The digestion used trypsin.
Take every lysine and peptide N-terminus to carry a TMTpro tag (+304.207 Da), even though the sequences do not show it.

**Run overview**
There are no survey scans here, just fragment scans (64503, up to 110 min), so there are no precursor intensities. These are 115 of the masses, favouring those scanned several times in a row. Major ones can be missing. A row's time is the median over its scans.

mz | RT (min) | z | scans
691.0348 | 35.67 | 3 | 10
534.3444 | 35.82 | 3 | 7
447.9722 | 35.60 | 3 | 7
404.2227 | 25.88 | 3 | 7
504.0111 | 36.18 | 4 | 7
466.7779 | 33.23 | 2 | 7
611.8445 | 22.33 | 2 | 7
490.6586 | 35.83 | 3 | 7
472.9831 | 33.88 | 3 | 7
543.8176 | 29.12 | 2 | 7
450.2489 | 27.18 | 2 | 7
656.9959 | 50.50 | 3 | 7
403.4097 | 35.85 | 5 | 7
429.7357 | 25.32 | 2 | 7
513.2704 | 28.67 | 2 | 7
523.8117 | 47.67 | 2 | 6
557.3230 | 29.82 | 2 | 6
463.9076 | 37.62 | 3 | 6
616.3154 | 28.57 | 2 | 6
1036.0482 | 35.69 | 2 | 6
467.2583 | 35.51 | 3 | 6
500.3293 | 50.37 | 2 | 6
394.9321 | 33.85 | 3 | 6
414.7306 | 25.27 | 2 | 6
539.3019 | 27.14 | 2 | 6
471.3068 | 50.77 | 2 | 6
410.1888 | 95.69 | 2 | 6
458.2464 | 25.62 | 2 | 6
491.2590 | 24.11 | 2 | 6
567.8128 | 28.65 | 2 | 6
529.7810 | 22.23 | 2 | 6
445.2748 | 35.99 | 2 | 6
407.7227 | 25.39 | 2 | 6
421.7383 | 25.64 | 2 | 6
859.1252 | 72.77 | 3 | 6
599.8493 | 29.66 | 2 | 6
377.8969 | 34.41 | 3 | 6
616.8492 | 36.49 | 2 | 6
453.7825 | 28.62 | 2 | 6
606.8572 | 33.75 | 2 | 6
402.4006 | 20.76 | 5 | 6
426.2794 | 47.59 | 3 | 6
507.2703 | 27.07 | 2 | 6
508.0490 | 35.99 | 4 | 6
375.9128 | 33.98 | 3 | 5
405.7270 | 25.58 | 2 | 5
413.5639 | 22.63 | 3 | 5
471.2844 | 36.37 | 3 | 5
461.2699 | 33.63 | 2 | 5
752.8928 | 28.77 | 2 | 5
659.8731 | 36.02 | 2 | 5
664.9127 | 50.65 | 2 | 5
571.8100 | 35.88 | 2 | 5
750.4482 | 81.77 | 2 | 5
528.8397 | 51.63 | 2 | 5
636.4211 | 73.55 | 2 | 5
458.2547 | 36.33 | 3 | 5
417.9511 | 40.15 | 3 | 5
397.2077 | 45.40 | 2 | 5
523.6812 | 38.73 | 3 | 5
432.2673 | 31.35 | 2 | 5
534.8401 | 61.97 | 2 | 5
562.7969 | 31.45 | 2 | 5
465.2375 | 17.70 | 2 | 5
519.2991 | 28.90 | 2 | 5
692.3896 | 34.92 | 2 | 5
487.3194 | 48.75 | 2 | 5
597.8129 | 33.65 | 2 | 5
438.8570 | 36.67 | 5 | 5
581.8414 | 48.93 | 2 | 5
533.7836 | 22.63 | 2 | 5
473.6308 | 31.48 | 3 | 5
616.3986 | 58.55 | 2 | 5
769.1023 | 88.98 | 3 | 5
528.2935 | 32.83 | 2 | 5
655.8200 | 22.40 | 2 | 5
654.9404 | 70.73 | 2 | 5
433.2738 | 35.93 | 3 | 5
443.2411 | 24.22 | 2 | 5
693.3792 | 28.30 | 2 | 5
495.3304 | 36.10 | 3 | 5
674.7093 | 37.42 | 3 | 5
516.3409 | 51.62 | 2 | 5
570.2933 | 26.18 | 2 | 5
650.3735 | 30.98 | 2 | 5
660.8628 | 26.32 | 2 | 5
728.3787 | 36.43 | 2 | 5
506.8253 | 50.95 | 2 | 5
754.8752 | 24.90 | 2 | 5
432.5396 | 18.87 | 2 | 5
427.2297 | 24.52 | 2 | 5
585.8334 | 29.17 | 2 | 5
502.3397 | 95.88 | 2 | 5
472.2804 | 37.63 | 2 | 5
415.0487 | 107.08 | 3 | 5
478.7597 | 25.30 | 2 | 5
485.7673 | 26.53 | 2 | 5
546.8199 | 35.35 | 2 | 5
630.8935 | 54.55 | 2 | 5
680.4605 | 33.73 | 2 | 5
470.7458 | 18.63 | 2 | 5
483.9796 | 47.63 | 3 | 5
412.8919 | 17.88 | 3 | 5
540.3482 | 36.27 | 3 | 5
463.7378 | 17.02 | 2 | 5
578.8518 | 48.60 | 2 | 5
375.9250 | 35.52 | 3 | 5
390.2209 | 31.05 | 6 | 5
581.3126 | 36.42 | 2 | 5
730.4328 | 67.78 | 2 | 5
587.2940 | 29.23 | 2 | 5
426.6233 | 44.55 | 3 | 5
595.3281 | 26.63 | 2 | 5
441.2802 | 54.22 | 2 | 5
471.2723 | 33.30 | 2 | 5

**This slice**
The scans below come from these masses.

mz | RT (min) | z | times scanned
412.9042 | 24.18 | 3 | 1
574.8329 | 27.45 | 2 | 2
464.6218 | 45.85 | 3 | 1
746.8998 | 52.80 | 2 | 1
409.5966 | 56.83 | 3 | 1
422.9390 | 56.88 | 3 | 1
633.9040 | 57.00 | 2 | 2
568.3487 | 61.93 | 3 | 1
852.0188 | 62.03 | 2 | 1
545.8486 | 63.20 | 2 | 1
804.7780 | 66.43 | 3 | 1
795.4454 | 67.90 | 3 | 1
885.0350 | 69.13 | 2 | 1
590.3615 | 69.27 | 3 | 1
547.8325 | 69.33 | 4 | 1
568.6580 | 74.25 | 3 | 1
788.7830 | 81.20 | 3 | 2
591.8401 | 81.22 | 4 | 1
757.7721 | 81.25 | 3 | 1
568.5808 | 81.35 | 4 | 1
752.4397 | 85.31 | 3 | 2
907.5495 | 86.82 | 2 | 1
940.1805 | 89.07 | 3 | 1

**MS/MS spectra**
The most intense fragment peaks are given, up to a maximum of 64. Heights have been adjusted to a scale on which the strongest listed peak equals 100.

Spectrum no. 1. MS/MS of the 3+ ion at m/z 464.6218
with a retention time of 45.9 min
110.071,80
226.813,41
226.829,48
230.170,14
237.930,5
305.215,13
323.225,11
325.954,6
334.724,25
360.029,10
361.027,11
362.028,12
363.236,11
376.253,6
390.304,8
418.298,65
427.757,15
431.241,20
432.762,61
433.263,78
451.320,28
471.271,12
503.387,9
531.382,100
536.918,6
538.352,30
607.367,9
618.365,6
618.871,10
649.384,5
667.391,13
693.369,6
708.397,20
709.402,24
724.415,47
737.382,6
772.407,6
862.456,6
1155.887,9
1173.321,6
Putative IDs: {"LLHGESK": "99%"}
Ions assigned: 110.07: H immonium | 305.22: intact tag | 334.72: b3++ | 363.24: b4++ | 390.30: a1 | 418.30: b1 | 427.76: b5++ | 431.24: y5++ | 451.32: y1 | 471.27: b6++ | 503.39: a2 | 531.38: b2 | 538.35: y2 | 649.38: y3-H2O | 667.39: y3 | 724.42: y4

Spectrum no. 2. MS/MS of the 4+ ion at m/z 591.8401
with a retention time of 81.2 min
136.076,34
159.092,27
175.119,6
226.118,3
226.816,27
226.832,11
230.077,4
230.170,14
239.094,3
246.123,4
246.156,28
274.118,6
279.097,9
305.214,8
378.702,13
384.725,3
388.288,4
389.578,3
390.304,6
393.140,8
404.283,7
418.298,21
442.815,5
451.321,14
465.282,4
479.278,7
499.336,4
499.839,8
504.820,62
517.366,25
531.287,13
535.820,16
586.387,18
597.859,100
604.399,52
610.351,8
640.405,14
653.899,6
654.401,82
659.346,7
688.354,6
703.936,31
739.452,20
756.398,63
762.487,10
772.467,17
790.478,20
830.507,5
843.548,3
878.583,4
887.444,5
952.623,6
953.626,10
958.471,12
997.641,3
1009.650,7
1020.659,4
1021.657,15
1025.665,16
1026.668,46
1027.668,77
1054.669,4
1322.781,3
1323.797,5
Putative IDs: {"VKGDWLVAMPQGLDAR": "99%"}
Ions assigned: 159.09: W immonium | 175.12: y1 | 226.12: int. PQ | 246.16: y2 | 305.21: intact tag | 378.70: y7++ | 404.28: b1 | 504.82: b4++ | 531.29: y5 | 597.86: b5++ | 654.40: b6++ | 659.35: y6 | 703.94: b7++ | 739.45: b8++ | 756.40: y7 | 887.44: y8 | 958.47: y9

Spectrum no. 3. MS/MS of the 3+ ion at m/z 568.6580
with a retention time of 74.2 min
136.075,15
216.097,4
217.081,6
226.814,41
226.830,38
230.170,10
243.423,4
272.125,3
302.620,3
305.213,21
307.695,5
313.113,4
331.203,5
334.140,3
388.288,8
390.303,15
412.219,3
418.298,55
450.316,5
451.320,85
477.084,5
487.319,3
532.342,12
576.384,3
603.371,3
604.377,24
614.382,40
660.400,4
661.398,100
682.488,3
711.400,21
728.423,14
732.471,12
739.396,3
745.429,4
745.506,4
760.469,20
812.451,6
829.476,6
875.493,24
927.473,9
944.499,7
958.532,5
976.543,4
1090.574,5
Putative IDs: {"LWGVDTNYK": "99%"}
Ions assigned: 136.08: Y immonium | 216.10: int. TN | 217.08: int. DT | 272.13: int. GVD | 305.21: intact tag | 307.70: y2++ | 390.30: a1 | 418.30: b1 | 451.32: y1 | 576.38: a2 | 604.38: b2 | 614.38: y2 | 661.40: b3 | 711.40: y3-NH3 | 728.42: y3 | 732.47: a4 | 760.47: b4 | 812.45: y4-NH3 | 829.48: y4 | 875.49: b5 | 927.47: y5-NH3 | 944.50: y5 | 958.53: b6-H2O | 976.54: b6 | 1090.57: b7

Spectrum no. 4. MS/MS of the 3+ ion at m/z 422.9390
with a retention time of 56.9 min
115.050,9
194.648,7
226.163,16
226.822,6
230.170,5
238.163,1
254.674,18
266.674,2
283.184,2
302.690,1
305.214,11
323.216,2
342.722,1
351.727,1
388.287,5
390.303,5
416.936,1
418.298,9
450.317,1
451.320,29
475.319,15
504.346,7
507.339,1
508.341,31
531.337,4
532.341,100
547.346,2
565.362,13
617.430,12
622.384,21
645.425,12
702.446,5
Putative IDs: {"LGGLGGGK": "99%"}
Ions assigned: 115.05: int. GG | 226.16: y1++ | 254.67: y2++ | 283.18: y3++ | 305.21: intact tag | 390.30: a1 | 416.94: precursor-H2O+++ | 418.30: b1 | 451.32: y1 | 475.32: b2 | 504.35: a3 | 508.34: y2 | 532.34: b3 | 565.36: y3 | 617.43: a4 | 622.38: y4 | 645.43: b4 | 702.45: b5

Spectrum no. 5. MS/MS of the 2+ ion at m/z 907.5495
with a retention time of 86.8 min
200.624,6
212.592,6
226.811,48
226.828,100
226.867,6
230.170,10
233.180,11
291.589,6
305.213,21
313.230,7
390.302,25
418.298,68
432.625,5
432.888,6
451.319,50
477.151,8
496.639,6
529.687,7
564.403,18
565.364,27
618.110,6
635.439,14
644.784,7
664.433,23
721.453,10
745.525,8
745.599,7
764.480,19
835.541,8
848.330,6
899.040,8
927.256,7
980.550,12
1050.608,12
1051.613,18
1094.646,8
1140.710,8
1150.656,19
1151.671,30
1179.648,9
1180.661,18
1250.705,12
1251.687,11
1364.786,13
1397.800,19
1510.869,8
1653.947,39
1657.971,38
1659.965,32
Putative IDs: {"IFVGLTDEALK": "99%"}
Ions assigned: 305.21: intact tag | 390.30: a1 | 418.30: b1 | 451.32: y1 | 564.40: y2 | 565.36: b2 | 635.44: y3 | 664.43: b3 | 721.45: b4 | 764.48: y4 | 899.04: precursor-NH3++ | 980.55: y6 | 1050.61: b7 | 1150.66: y8 | 1179.65: b8 | 1250.71: b9

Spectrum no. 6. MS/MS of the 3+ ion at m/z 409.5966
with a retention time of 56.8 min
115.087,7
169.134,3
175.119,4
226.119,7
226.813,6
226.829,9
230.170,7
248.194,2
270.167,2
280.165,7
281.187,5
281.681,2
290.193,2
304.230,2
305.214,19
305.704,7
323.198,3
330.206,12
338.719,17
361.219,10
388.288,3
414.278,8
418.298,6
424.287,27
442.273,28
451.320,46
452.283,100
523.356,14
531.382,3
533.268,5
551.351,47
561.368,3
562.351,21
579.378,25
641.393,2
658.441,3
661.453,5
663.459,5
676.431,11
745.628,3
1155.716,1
Putative IDs: none found

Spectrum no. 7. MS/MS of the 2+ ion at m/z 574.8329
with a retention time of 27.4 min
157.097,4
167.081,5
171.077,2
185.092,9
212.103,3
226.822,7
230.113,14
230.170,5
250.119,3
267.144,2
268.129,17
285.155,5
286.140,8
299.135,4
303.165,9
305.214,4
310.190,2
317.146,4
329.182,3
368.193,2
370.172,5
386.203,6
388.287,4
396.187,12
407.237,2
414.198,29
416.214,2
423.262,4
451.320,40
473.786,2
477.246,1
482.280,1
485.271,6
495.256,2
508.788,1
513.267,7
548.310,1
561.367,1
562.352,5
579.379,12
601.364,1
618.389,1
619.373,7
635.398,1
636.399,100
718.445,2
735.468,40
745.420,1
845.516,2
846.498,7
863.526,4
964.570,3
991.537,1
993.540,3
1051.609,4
Putative IDs: not identified

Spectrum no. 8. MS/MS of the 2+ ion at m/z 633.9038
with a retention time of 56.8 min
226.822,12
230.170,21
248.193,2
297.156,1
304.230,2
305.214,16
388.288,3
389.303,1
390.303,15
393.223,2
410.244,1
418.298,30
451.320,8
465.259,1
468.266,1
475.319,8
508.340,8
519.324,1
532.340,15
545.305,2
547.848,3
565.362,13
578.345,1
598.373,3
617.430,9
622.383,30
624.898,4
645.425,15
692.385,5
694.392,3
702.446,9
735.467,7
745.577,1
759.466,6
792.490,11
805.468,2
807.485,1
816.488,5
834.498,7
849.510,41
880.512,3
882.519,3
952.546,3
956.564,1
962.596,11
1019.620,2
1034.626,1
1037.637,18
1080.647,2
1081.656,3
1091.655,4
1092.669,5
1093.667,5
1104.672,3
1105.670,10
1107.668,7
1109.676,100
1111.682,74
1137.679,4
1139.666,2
Same neutral mass as scan 4, in a different charge state and at about the same time. Shared peaks include scan 4's b2, b3, b4, b5, y1, y2, y3 and y4.
Putative IDs: {"LGGLGGGK": "99%"}
Ions assigned: 305.21: intact tag | 390.30: a1 | 418.30: b1 | 451.32: y1 | 475.32: b2 | 508.34: y2 | 532.34: b3 | 565.36: y3 | 617.43: a4 | 622.38: y4 | 624.90: precursor-H2O++ | 645.43: b4 | 702.45: b5 | 735.47: y5 | 759.47: b6 | 792.49: y6 | 816.49: b7 | 849.51: y7

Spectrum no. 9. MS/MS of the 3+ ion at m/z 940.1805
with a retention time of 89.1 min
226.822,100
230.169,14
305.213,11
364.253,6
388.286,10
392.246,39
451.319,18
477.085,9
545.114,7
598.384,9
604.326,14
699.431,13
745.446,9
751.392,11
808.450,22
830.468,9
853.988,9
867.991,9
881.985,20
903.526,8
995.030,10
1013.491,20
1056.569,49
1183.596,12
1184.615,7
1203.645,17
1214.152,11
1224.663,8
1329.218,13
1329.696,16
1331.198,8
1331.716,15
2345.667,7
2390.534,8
Putative IDs: {"SPDFFDVAKFPEMTFK": "99%"}
Ions assigned: 305.21: intact tag | 364.25: a1 | 392.25: b1 | 451.32: y1 | 598.38: y2 | 604.33: b3 | 699.43: y3 | 751.39: b4 | 808.45: b9++ | 830.47: y4 | 853.99: y9++ | 881.99: b10++ | 903.53: y10++ | 995.03: b12++ | 1013.49: b6 | 1056.57: y6 | 1183.60: b8 | 1184.62: b15++ | 1203.65: y7 | 1214.15: y15++

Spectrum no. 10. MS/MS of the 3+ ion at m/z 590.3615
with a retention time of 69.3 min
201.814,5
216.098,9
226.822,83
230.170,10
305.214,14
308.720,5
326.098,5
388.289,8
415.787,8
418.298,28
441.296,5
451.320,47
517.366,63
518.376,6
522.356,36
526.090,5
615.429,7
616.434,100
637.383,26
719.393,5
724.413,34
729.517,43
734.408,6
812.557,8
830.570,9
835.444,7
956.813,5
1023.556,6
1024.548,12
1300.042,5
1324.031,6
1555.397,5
Putative IDs: {"LVVLTSQSDAK": "99%"}
Ions assigned: 216.10: int. SQ | 305.21: intact tag | 418.30: b1 | 451.32: y1 | 517.37: b2 | 522.36: y2 | 616.43: b3 | 637.38: y3 | 724.41: y4 | 729.52: b4 | 812.56: b5-H2O | 830.57: b5 | 835.44: y5-NH3

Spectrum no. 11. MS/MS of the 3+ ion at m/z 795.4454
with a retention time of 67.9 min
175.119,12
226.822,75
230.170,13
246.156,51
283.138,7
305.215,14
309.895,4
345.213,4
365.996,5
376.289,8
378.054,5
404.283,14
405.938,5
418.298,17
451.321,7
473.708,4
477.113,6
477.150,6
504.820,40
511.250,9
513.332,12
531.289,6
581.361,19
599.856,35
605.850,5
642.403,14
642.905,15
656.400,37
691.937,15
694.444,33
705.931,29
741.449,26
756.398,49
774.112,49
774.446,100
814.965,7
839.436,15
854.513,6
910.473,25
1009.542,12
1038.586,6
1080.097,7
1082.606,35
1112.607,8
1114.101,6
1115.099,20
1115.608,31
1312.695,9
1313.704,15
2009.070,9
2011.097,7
Against scan 2, this peptide measures about 19.98 Da heavier. Shared peaks include scan 2's b1, b4++, y1, y2, y5 and y7.
Putative IDs: {"VKGDW[Trp->Kynurenin]LVAM[Oxidation]PQGLDAR": "90%"}
Ions assigned: 175.12: y1 | 246.16: y2 | 283.14: int. PQG | 305.22: intact tag | 376.29: a1 | 404.28: b1 | 504.82: b4++ | 511.25: int. PQGLD | 531.29: y5 | 599.86: b5++ | 656.40: b6++ | 705.93: b7++ | 741.45: b8++ | 756.40: y7 | 774.11: precursor-CH4SO+++ | 774.45: precursor-CH4SO+++ isotope | 814.97: b9++ | 839.44: y8-CH4SO | 910.47: y9-CH4SO | 1009.54: y10-CH4SO | 1312.70: y12-CH4SO | 1313.70: y12-CH4SO isotope

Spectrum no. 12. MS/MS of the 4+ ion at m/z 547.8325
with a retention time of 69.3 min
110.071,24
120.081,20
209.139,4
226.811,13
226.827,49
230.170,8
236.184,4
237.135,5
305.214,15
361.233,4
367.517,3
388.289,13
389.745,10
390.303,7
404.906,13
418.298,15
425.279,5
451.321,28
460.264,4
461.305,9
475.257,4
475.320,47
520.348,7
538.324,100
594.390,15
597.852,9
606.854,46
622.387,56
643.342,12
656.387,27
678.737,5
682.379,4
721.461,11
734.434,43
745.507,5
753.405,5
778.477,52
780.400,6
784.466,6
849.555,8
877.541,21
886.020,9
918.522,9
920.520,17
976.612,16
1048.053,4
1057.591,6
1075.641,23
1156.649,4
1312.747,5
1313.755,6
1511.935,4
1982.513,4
Putative IDs: {"IGFVGVVHPELERK": "99%"}
Ions assigned: 110.07: H immonium | 120.08: F immonium | 209.14: int. VH-CO | 237.14: int. VH | 305.21: intact tag | 390.30: a1 | 404.91: y7+++ | 418.30: b1 | 425.28: y4++ | 451.32: y1 | 475.32: b2 | 538.32: y6++ | 594.39: a3 | 597.85: y7-H2O++ | 606.85: y7++ | 622.39: b3 | 656.39: y8++ | 721.46: b4 | 734.43: y10++ | 778.48: b5 | 849.56: y4 | 877.54: b6 | 886.02: y13++ | 976.61: b7 | 1075.64: y6

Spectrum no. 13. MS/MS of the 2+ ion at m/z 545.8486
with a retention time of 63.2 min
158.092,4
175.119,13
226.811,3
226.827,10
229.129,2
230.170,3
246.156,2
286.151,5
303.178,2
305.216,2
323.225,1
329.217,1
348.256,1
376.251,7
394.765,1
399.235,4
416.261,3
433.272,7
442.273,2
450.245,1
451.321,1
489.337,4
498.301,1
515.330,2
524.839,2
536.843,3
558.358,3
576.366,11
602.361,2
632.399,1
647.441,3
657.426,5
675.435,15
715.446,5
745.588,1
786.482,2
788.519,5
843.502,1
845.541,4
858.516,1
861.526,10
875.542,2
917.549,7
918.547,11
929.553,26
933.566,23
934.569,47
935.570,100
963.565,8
Putative IDs: {"ALSVLGAR": "99%"}
Ions assigned: 158.09: y1-NH3 | 175.12: y1 | 229.13: y2-NH3 | 246.16: y2 | 286.15: y3-NH3 | 303.18: y3 | 305.22: intact tag | 348.26: a1 | 376.25: b1 | 399.24: y4-NH3 | 416.26: y4 | 489.34: b2 | 498.30: y5-NH3 | 515.33: y5 | 536.84: precursor-H2O++ | 558.36: b3-H2O | 576.37: b3 | 602.36: y6 | 647.44: a4 | 657.43: b4-H2O | 675.44: b4 | 715.45: y7 | 788.52: b5 | 845.54: b6

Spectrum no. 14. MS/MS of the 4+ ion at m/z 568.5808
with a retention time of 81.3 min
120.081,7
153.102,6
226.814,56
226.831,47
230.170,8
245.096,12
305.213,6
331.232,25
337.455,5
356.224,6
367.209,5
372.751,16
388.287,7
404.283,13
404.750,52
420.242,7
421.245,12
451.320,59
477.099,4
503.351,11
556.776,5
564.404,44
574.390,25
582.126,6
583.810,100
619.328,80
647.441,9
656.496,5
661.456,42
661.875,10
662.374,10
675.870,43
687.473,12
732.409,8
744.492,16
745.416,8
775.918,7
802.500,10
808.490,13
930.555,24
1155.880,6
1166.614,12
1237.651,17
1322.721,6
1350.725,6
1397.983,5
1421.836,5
Putative IDs: {"RFSLEGGDALIPM[Oxidation]LK": "99%"}
Ions assigned: 120.08: F immonium | 245.10: int. PM[Oxidation] | 305.21: intact tag | 356.22: y3++ | 404.75: b4++ | 451.32: y1 | 564.40: y2 | 583.81: b8++ | 619.33: b9++ | 647.44: y3-CH4SO | 675.87: b10++ | 732.41: b11++ | 744.49: y4-CH4SO | 1166.61: b8 | 1237.65: b9 | 1350.73: b10

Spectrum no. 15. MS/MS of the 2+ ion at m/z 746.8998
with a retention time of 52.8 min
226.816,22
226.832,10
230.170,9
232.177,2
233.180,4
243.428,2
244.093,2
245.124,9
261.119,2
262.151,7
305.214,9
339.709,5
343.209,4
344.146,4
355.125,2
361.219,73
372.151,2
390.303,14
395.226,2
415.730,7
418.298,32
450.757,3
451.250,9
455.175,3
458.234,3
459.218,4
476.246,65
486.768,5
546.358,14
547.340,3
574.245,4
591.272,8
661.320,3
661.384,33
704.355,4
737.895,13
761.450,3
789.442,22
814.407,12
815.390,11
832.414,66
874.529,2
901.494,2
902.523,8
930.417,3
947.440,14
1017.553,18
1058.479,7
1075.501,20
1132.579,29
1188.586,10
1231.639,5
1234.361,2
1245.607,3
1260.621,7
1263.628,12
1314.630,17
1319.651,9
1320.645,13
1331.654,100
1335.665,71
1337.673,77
Putative IDs: {"LQDQIDDVSR": "90%", "LQDQLDDVSR": "5%"}
Ions assigned, assuming the first: 244.09: int. QD | 245.12: y2-NH3 | 262.15: y2 | 305.21: intact tag | 343.21: y3-H2O | 344.15: int. IDD | 361.22: y3 | 372.15: int. QDQ | 390.30: a1 | 418.30: b1 | 458.23: y4-H2O | 459.22: y4-NH3 | 476.25: y4 | 546.36: b2 | 574.25: y5-NH3 | 591.27: y5 | 661.38: b3 | 704.36: y6 | 737.90: precursor-H2O++ | 761.45: a4 | 789.44: b4 | 814.41: y7-H2O | 815.39: y7-NH3 | 832.41: y7 | 874.53: a5 | 902.52: b5 | 930.42: y8-NH3 | 947.44: y8 | 1017.55: b6 | 1058.48: y9-NH3 | 1075.50: y9 | 1132.58: b7 | 1231.64: b8

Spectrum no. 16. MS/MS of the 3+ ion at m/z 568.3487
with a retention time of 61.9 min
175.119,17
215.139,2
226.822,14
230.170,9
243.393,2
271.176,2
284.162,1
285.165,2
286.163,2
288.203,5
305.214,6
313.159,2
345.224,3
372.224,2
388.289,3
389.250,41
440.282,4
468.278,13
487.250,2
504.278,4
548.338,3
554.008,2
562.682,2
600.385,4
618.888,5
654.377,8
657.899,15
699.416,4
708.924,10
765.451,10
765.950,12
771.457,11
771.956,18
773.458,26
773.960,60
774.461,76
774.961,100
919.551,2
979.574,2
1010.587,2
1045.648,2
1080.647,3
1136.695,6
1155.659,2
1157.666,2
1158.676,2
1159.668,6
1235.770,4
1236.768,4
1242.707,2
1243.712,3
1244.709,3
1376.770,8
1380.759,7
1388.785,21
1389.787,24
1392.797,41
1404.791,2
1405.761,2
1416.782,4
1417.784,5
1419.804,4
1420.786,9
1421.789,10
Putative IDs: {"YVSLKDTIR": "99%"}
Ions assigned: 175.12: y1 | 271.18: y2-NH3 | 288.20: y2 | 305.21: intact tag | 372.22: y3-NH3 | 389.25: y3 | 440.28: a1 | 468.28: b1 | 487.25: y4-NH3 | 504.28: y4 | 600.39: b5++ | 654.38: b3 | 657.90: b6++ | 699.42: b7-H2O++ | 919.55: y5-NH3 | 1136.70: y7 | 1235.77: y8 | 1236.77: y8 isotope

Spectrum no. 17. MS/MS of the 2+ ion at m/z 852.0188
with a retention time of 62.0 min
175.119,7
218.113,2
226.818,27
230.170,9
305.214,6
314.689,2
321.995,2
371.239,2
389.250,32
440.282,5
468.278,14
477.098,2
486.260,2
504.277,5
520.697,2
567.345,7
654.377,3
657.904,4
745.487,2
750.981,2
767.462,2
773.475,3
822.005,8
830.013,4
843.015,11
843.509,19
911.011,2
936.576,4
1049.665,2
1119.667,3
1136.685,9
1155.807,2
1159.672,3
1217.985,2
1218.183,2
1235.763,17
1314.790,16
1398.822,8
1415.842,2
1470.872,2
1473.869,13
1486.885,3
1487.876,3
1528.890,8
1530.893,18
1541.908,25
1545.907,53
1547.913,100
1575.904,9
Same neutral mass as scan 16, in a different charge state and at about the same time. Shared peaks include that scan's b1, b3, b6++, y1, y3, y4, y7 and y8.
Putative IDs: {"YVSLKDTIR": "99%"}
Ions assigned: 175.12: y1 | 305.21: intact tag | 371.24: y3-H2O | 389.25: y3 | 440.28: a1 | 468.28: b1 | 504.28: y4 | 567.35: b2 | 654.38: b3 | 657.90: b6++ | 767.46: b4 | 843.02: precursor-H2O++ | 843.51: precursor-NH3++ | 936.58: y5 | 1049.67: y6 | 1119.67: y7-NH3 | 1136.69: y7 | 1235.76: y8 | 1314.79: b6 | 1398.82: b7-NH3 | 1415.84: b7

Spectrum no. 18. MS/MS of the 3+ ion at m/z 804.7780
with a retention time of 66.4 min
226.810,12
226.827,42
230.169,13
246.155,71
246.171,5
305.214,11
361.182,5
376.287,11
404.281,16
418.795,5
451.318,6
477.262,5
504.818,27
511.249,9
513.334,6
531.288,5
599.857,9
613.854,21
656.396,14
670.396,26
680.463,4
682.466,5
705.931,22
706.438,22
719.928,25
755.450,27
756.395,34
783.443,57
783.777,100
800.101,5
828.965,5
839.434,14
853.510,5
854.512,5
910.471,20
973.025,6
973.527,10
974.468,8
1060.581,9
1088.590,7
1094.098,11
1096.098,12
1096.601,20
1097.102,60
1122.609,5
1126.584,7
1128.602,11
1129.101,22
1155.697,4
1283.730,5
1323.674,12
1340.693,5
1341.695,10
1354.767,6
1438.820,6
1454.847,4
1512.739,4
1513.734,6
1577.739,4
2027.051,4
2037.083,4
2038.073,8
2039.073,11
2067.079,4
Against scan 11, the neutral mass is about 28.00 Da heavier. Recurring here: that scan's b1, b4++, y2, y5 and y7. Shifted by that mass, divided by the ion's charge: scan 11's b5++ to 613.85, b6++ to 670.40, b7++ to 719.93, b8++ to 755.45, b9++ to 828.97.
Putative IDs: {"VKGDW[Dioxidation]LVAM[Oxidation]PQGLDAR": "90%"}
Ions assigned: 246.16: y2 | 305.21: intact tag | 361.18: y3 | 376.29: a1 | 404.28: b1 | 418.80: b2++ | 504.82: b4++ | 511.25: int. PQGLD | 531.29: y5 | 613.85: b5++ | 670.40: b6++ | 719.93: b7++ | 755.45: b8++ | 756.40: y7 | 783.44: precursor-CH4SO+++ | 783.78: precursor-CH4SO+++ isotope | 828.97: b9++ | 839.43: y8-CH4SO | 910.47: y9-CH4SO | 974.47: y9 | 1340.69: y12-CH4SO | 1512.74: y14-CH4SO | 1513.73: y14-CH4SO isotope

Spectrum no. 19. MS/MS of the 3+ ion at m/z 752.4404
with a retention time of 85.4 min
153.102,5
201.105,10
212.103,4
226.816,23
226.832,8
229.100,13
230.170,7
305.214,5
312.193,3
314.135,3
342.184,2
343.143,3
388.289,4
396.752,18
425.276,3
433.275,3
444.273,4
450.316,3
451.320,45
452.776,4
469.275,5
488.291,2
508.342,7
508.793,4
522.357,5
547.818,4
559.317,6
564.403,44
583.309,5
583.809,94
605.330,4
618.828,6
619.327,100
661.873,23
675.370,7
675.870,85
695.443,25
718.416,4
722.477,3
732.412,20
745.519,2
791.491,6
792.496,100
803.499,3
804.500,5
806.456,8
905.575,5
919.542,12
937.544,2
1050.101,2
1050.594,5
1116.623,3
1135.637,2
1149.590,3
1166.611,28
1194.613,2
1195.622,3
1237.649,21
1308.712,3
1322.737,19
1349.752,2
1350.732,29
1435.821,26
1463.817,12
Compared with scan 14, the neutral mass is about 15.99 Da lighter. Recurring here: scan 14's b8++, b9, b9++, b10, b10++, b11++, y1 and y2.
Putative IDs: {"RFSLEGGDALIPMLK": "99%"}
Ions assigned: 201.11: int. PM-CO | 229.10: int. PM | 305.21: intact tag | 342.18: int. IPM | 396.75: y4++ | 451.32: y1 | 469.28: b5++ | 564.40: y2 | 583.81: b8++ | 619.33: b9++ | 675.87: b10++ | 695.44: y3 | 732.41: b11++ | 792.50: y4 | 905.58: y5 | 937.54: b5 | 1149.59: b8-NH3 | 1166.61: b8 | 1237.65: b9 | 1322.74: a10 | 1350.73: b10 | 1435.82: a11 | 1463.82: b11

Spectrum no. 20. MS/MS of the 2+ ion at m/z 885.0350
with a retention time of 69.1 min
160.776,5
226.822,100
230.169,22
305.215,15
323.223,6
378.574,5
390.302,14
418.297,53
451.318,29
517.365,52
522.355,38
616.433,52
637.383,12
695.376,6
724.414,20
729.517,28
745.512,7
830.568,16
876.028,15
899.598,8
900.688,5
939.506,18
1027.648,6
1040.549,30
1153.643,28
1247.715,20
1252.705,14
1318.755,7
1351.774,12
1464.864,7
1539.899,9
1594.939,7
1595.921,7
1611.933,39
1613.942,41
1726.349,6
Same neutral mass as scan 10, at another charge and at about the same time. Shared peaks include that scan's b2, b3, b4, b5, y1, y2, y3 and y4.
Putative IDs: {"LVVLTSQSDAK": "99%"}
Ions assigned: 305.22: intact tag | 390.30: a1 | 418.30: b1 | 451.32: y1 | 517.37: b2 | 522.36: y2 | 616.43: b3 | 637.38: y3 | 724.41: y4 | 729.52: b4 | 830.57: b5 | 876.03: precursor-H2O++ | 939.51: y6 | 1027.65: b7-H2O | 1040.55: y7 | 1153.64: y8 | 1247.72: b9 | 1252.71: y9 | 1318.76: b10 | 1351.77: y10

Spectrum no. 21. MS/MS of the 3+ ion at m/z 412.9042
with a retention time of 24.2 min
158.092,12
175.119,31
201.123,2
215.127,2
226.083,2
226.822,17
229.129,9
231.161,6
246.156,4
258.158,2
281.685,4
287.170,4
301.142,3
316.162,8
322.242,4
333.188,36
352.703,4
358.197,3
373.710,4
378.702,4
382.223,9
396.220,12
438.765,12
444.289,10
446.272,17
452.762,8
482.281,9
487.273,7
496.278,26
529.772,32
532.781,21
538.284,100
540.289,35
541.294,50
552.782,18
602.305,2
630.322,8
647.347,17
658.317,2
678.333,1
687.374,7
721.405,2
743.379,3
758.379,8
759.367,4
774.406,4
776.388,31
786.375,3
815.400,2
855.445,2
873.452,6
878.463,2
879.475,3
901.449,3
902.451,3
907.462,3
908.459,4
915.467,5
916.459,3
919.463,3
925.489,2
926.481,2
Putative IDs: {"RENSLSAR": "99%"}
Ions assigned: 158.09: y1-NH3 | 175.12: y1 | 215.13: y4-NH3++ | 229.13: y2-NH3 | 231.16: b1++ | 246.16: y2 | 287.17: b2-NH3++ | 316.16: y3-NH3 | 333.19: y3 | 352.70: b3++ | 396.22: b4++ | 446.27: y4 | 452.76: b5++ | 487.27: b6-H2O++ | 496.28: b6++ | 630.32: y6-NH3 | 647.35: y6 | 687.37: b3-NH3 | 758.38: y7-H2O | 759.37: y7-NH3 | 774.41: b4-NH3 | 776.39: y7

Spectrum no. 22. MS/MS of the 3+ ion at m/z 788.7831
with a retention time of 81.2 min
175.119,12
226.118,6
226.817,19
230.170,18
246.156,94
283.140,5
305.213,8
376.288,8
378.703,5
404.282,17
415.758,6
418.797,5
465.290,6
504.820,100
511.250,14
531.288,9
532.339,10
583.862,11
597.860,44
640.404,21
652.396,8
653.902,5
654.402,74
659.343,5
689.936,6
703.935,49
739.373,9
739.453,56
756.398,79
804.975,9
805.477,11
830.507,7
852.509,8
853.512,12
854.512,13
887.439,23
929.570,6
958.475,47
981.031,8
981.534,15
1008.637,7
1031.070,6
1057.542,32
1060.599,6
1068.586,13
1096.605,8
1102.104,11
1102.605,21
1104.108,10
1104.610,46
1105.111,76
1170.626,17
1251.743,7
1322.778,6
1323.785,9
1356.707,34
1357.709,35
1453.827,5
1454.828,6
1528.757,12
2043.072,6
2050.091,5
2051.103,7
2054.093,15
Same neutral mass as scan 2, in a different charge state and at about the same time. Recurring here: that scan's y1, y2, y5, y6, y7, y7++, y8 and y9.
Putative IDs: {"VKGDWLVAMPQGLDAR": "99%"}
Ions assigned: 175.12: y1 | 226.12: int. PQ | 246.16: y2 | 283.14: int. PQG | 305.21: intact tag | 376.29: a1 | 378.70: y7++ | 404.28: b1 | 418.80: b2++ | 504.82: b4++ | 511.25: int. PQGLD | 531.29: y5 | 597.86: b5++ | 654.40: b6++ | 659.34: y6 | 703.94: b7++ | 739.37: y7-NH3 | 739.45: b8++ | 756.40: y7 | 804.98: b9++ | 805.48: b9++ isotope | 887.44: y8 | 958.48: y9 | 981.03: y15++ | 981.53: y15++ isotope | 1008.64: b4 | 1057.54: y10 | 1170.63: y11 | 1356.71: y12 | 1357.71: y12 isotope | 1528.76: y14

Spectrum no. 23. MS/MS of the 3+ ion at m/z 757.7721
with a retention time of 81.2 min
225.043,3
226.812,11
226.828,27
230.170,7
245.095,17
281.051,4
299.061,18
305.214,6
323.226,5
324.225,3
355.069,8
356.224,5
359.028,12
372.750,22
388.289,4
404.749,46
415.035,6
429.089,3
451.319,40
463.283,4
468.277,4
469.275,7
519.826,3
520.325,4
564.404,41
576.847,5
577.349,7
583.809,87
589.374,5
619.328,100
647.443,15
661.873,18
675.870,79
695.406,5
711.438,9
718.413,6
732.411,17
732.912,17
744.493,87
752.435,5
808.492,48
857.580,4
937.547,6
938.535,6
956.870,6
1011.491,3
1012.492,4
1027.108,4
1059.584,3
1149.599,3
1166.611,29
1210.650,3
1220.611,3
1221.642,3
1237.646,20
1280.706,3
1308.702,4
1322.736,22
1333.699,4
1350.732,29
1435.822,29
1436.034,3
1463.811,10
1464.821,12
The same neutral mass as scan 14, in a different charge state and at about the same time. Shared peaks include scan 14's b9, b9++, b10, b10++, b11++, y1, y2 and y3++.
Putative IDs: {"RFSLEGGDALIPM[Oxidation]LK": "99%"}
Ions assigned: 245.10: int. PM[Oxidation] | 305.21: intact tag | 324.23: y3-CH4SO++ | 356.22: y3++ | 404.75: b4++ | 451.32: y1 | 469.28: b5++ | 564.40: y2 | 583.81: b8++ | 619.33: b9++ | 647.44: y3-CH4SO | 675.87: b10++ | 711.44: y3 | 732.41: b11++ | 732.91: b11++ isotope | 744.49: y4-CH4SO | 808.49: b4 | 857.58: y5-CH4SO | 937.55: b5 | 1166.61: b8 | 1220.61: b9-NH3 | 1237.65: b9 | 1322.74: a10 | 1333.70: b10-NH3 | 1350.73: b10 | 1435.82: a11 | 1463.81: b11 | 1464.82: b11 isotope

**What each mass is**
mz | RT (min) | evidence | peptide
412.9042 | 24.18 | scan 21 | RENSLSAR
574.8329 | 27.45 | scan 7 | no label
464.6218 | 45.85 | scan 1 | LLHGESK
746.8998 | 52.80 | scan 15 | LQDQIDDVSR
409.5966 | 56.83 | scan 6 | no label
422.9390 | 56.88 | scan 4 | LGGLGGGK
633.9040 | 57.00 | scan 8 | LGGLGGGK
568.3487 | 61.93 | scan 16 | YVSLKDTIR
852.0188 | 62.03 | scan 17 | YVSLKDTIR
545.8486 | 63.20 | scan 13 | ALSVLGAR
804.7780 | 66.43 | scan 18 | VKGDW[Dioxidation]LVAM[Oxidation]PQGLDAR
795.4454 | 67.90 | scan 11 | VKGDW[Trp->Kynurenin]LVAM[Oxidation]PQGLDAR
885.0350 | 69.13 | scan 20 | LVVLTSQSDAK
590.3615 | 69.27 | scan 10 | LVVLTSQSDAK
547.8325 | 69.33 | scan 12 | IGFVGVVHPELERK
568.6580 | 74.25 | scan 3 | LWGVDTNYK
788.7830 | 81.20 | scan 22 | VKGDWLVAMPQGLDAR
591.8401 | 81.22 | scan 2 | VKGDWLVAMPQGLDAR
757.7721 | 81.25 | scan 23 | RFSLEGGDALIPM[Oxidation]LK
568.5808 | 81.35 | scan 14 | RFSLEGGDALIPM[Oxidation]LK
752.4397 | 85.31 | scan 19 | RFSLEGGDALIPMLK
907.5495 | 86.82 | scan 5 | IFVGLTDEALK
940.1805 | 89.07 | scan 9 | SPDFFDVAKFPEMTFK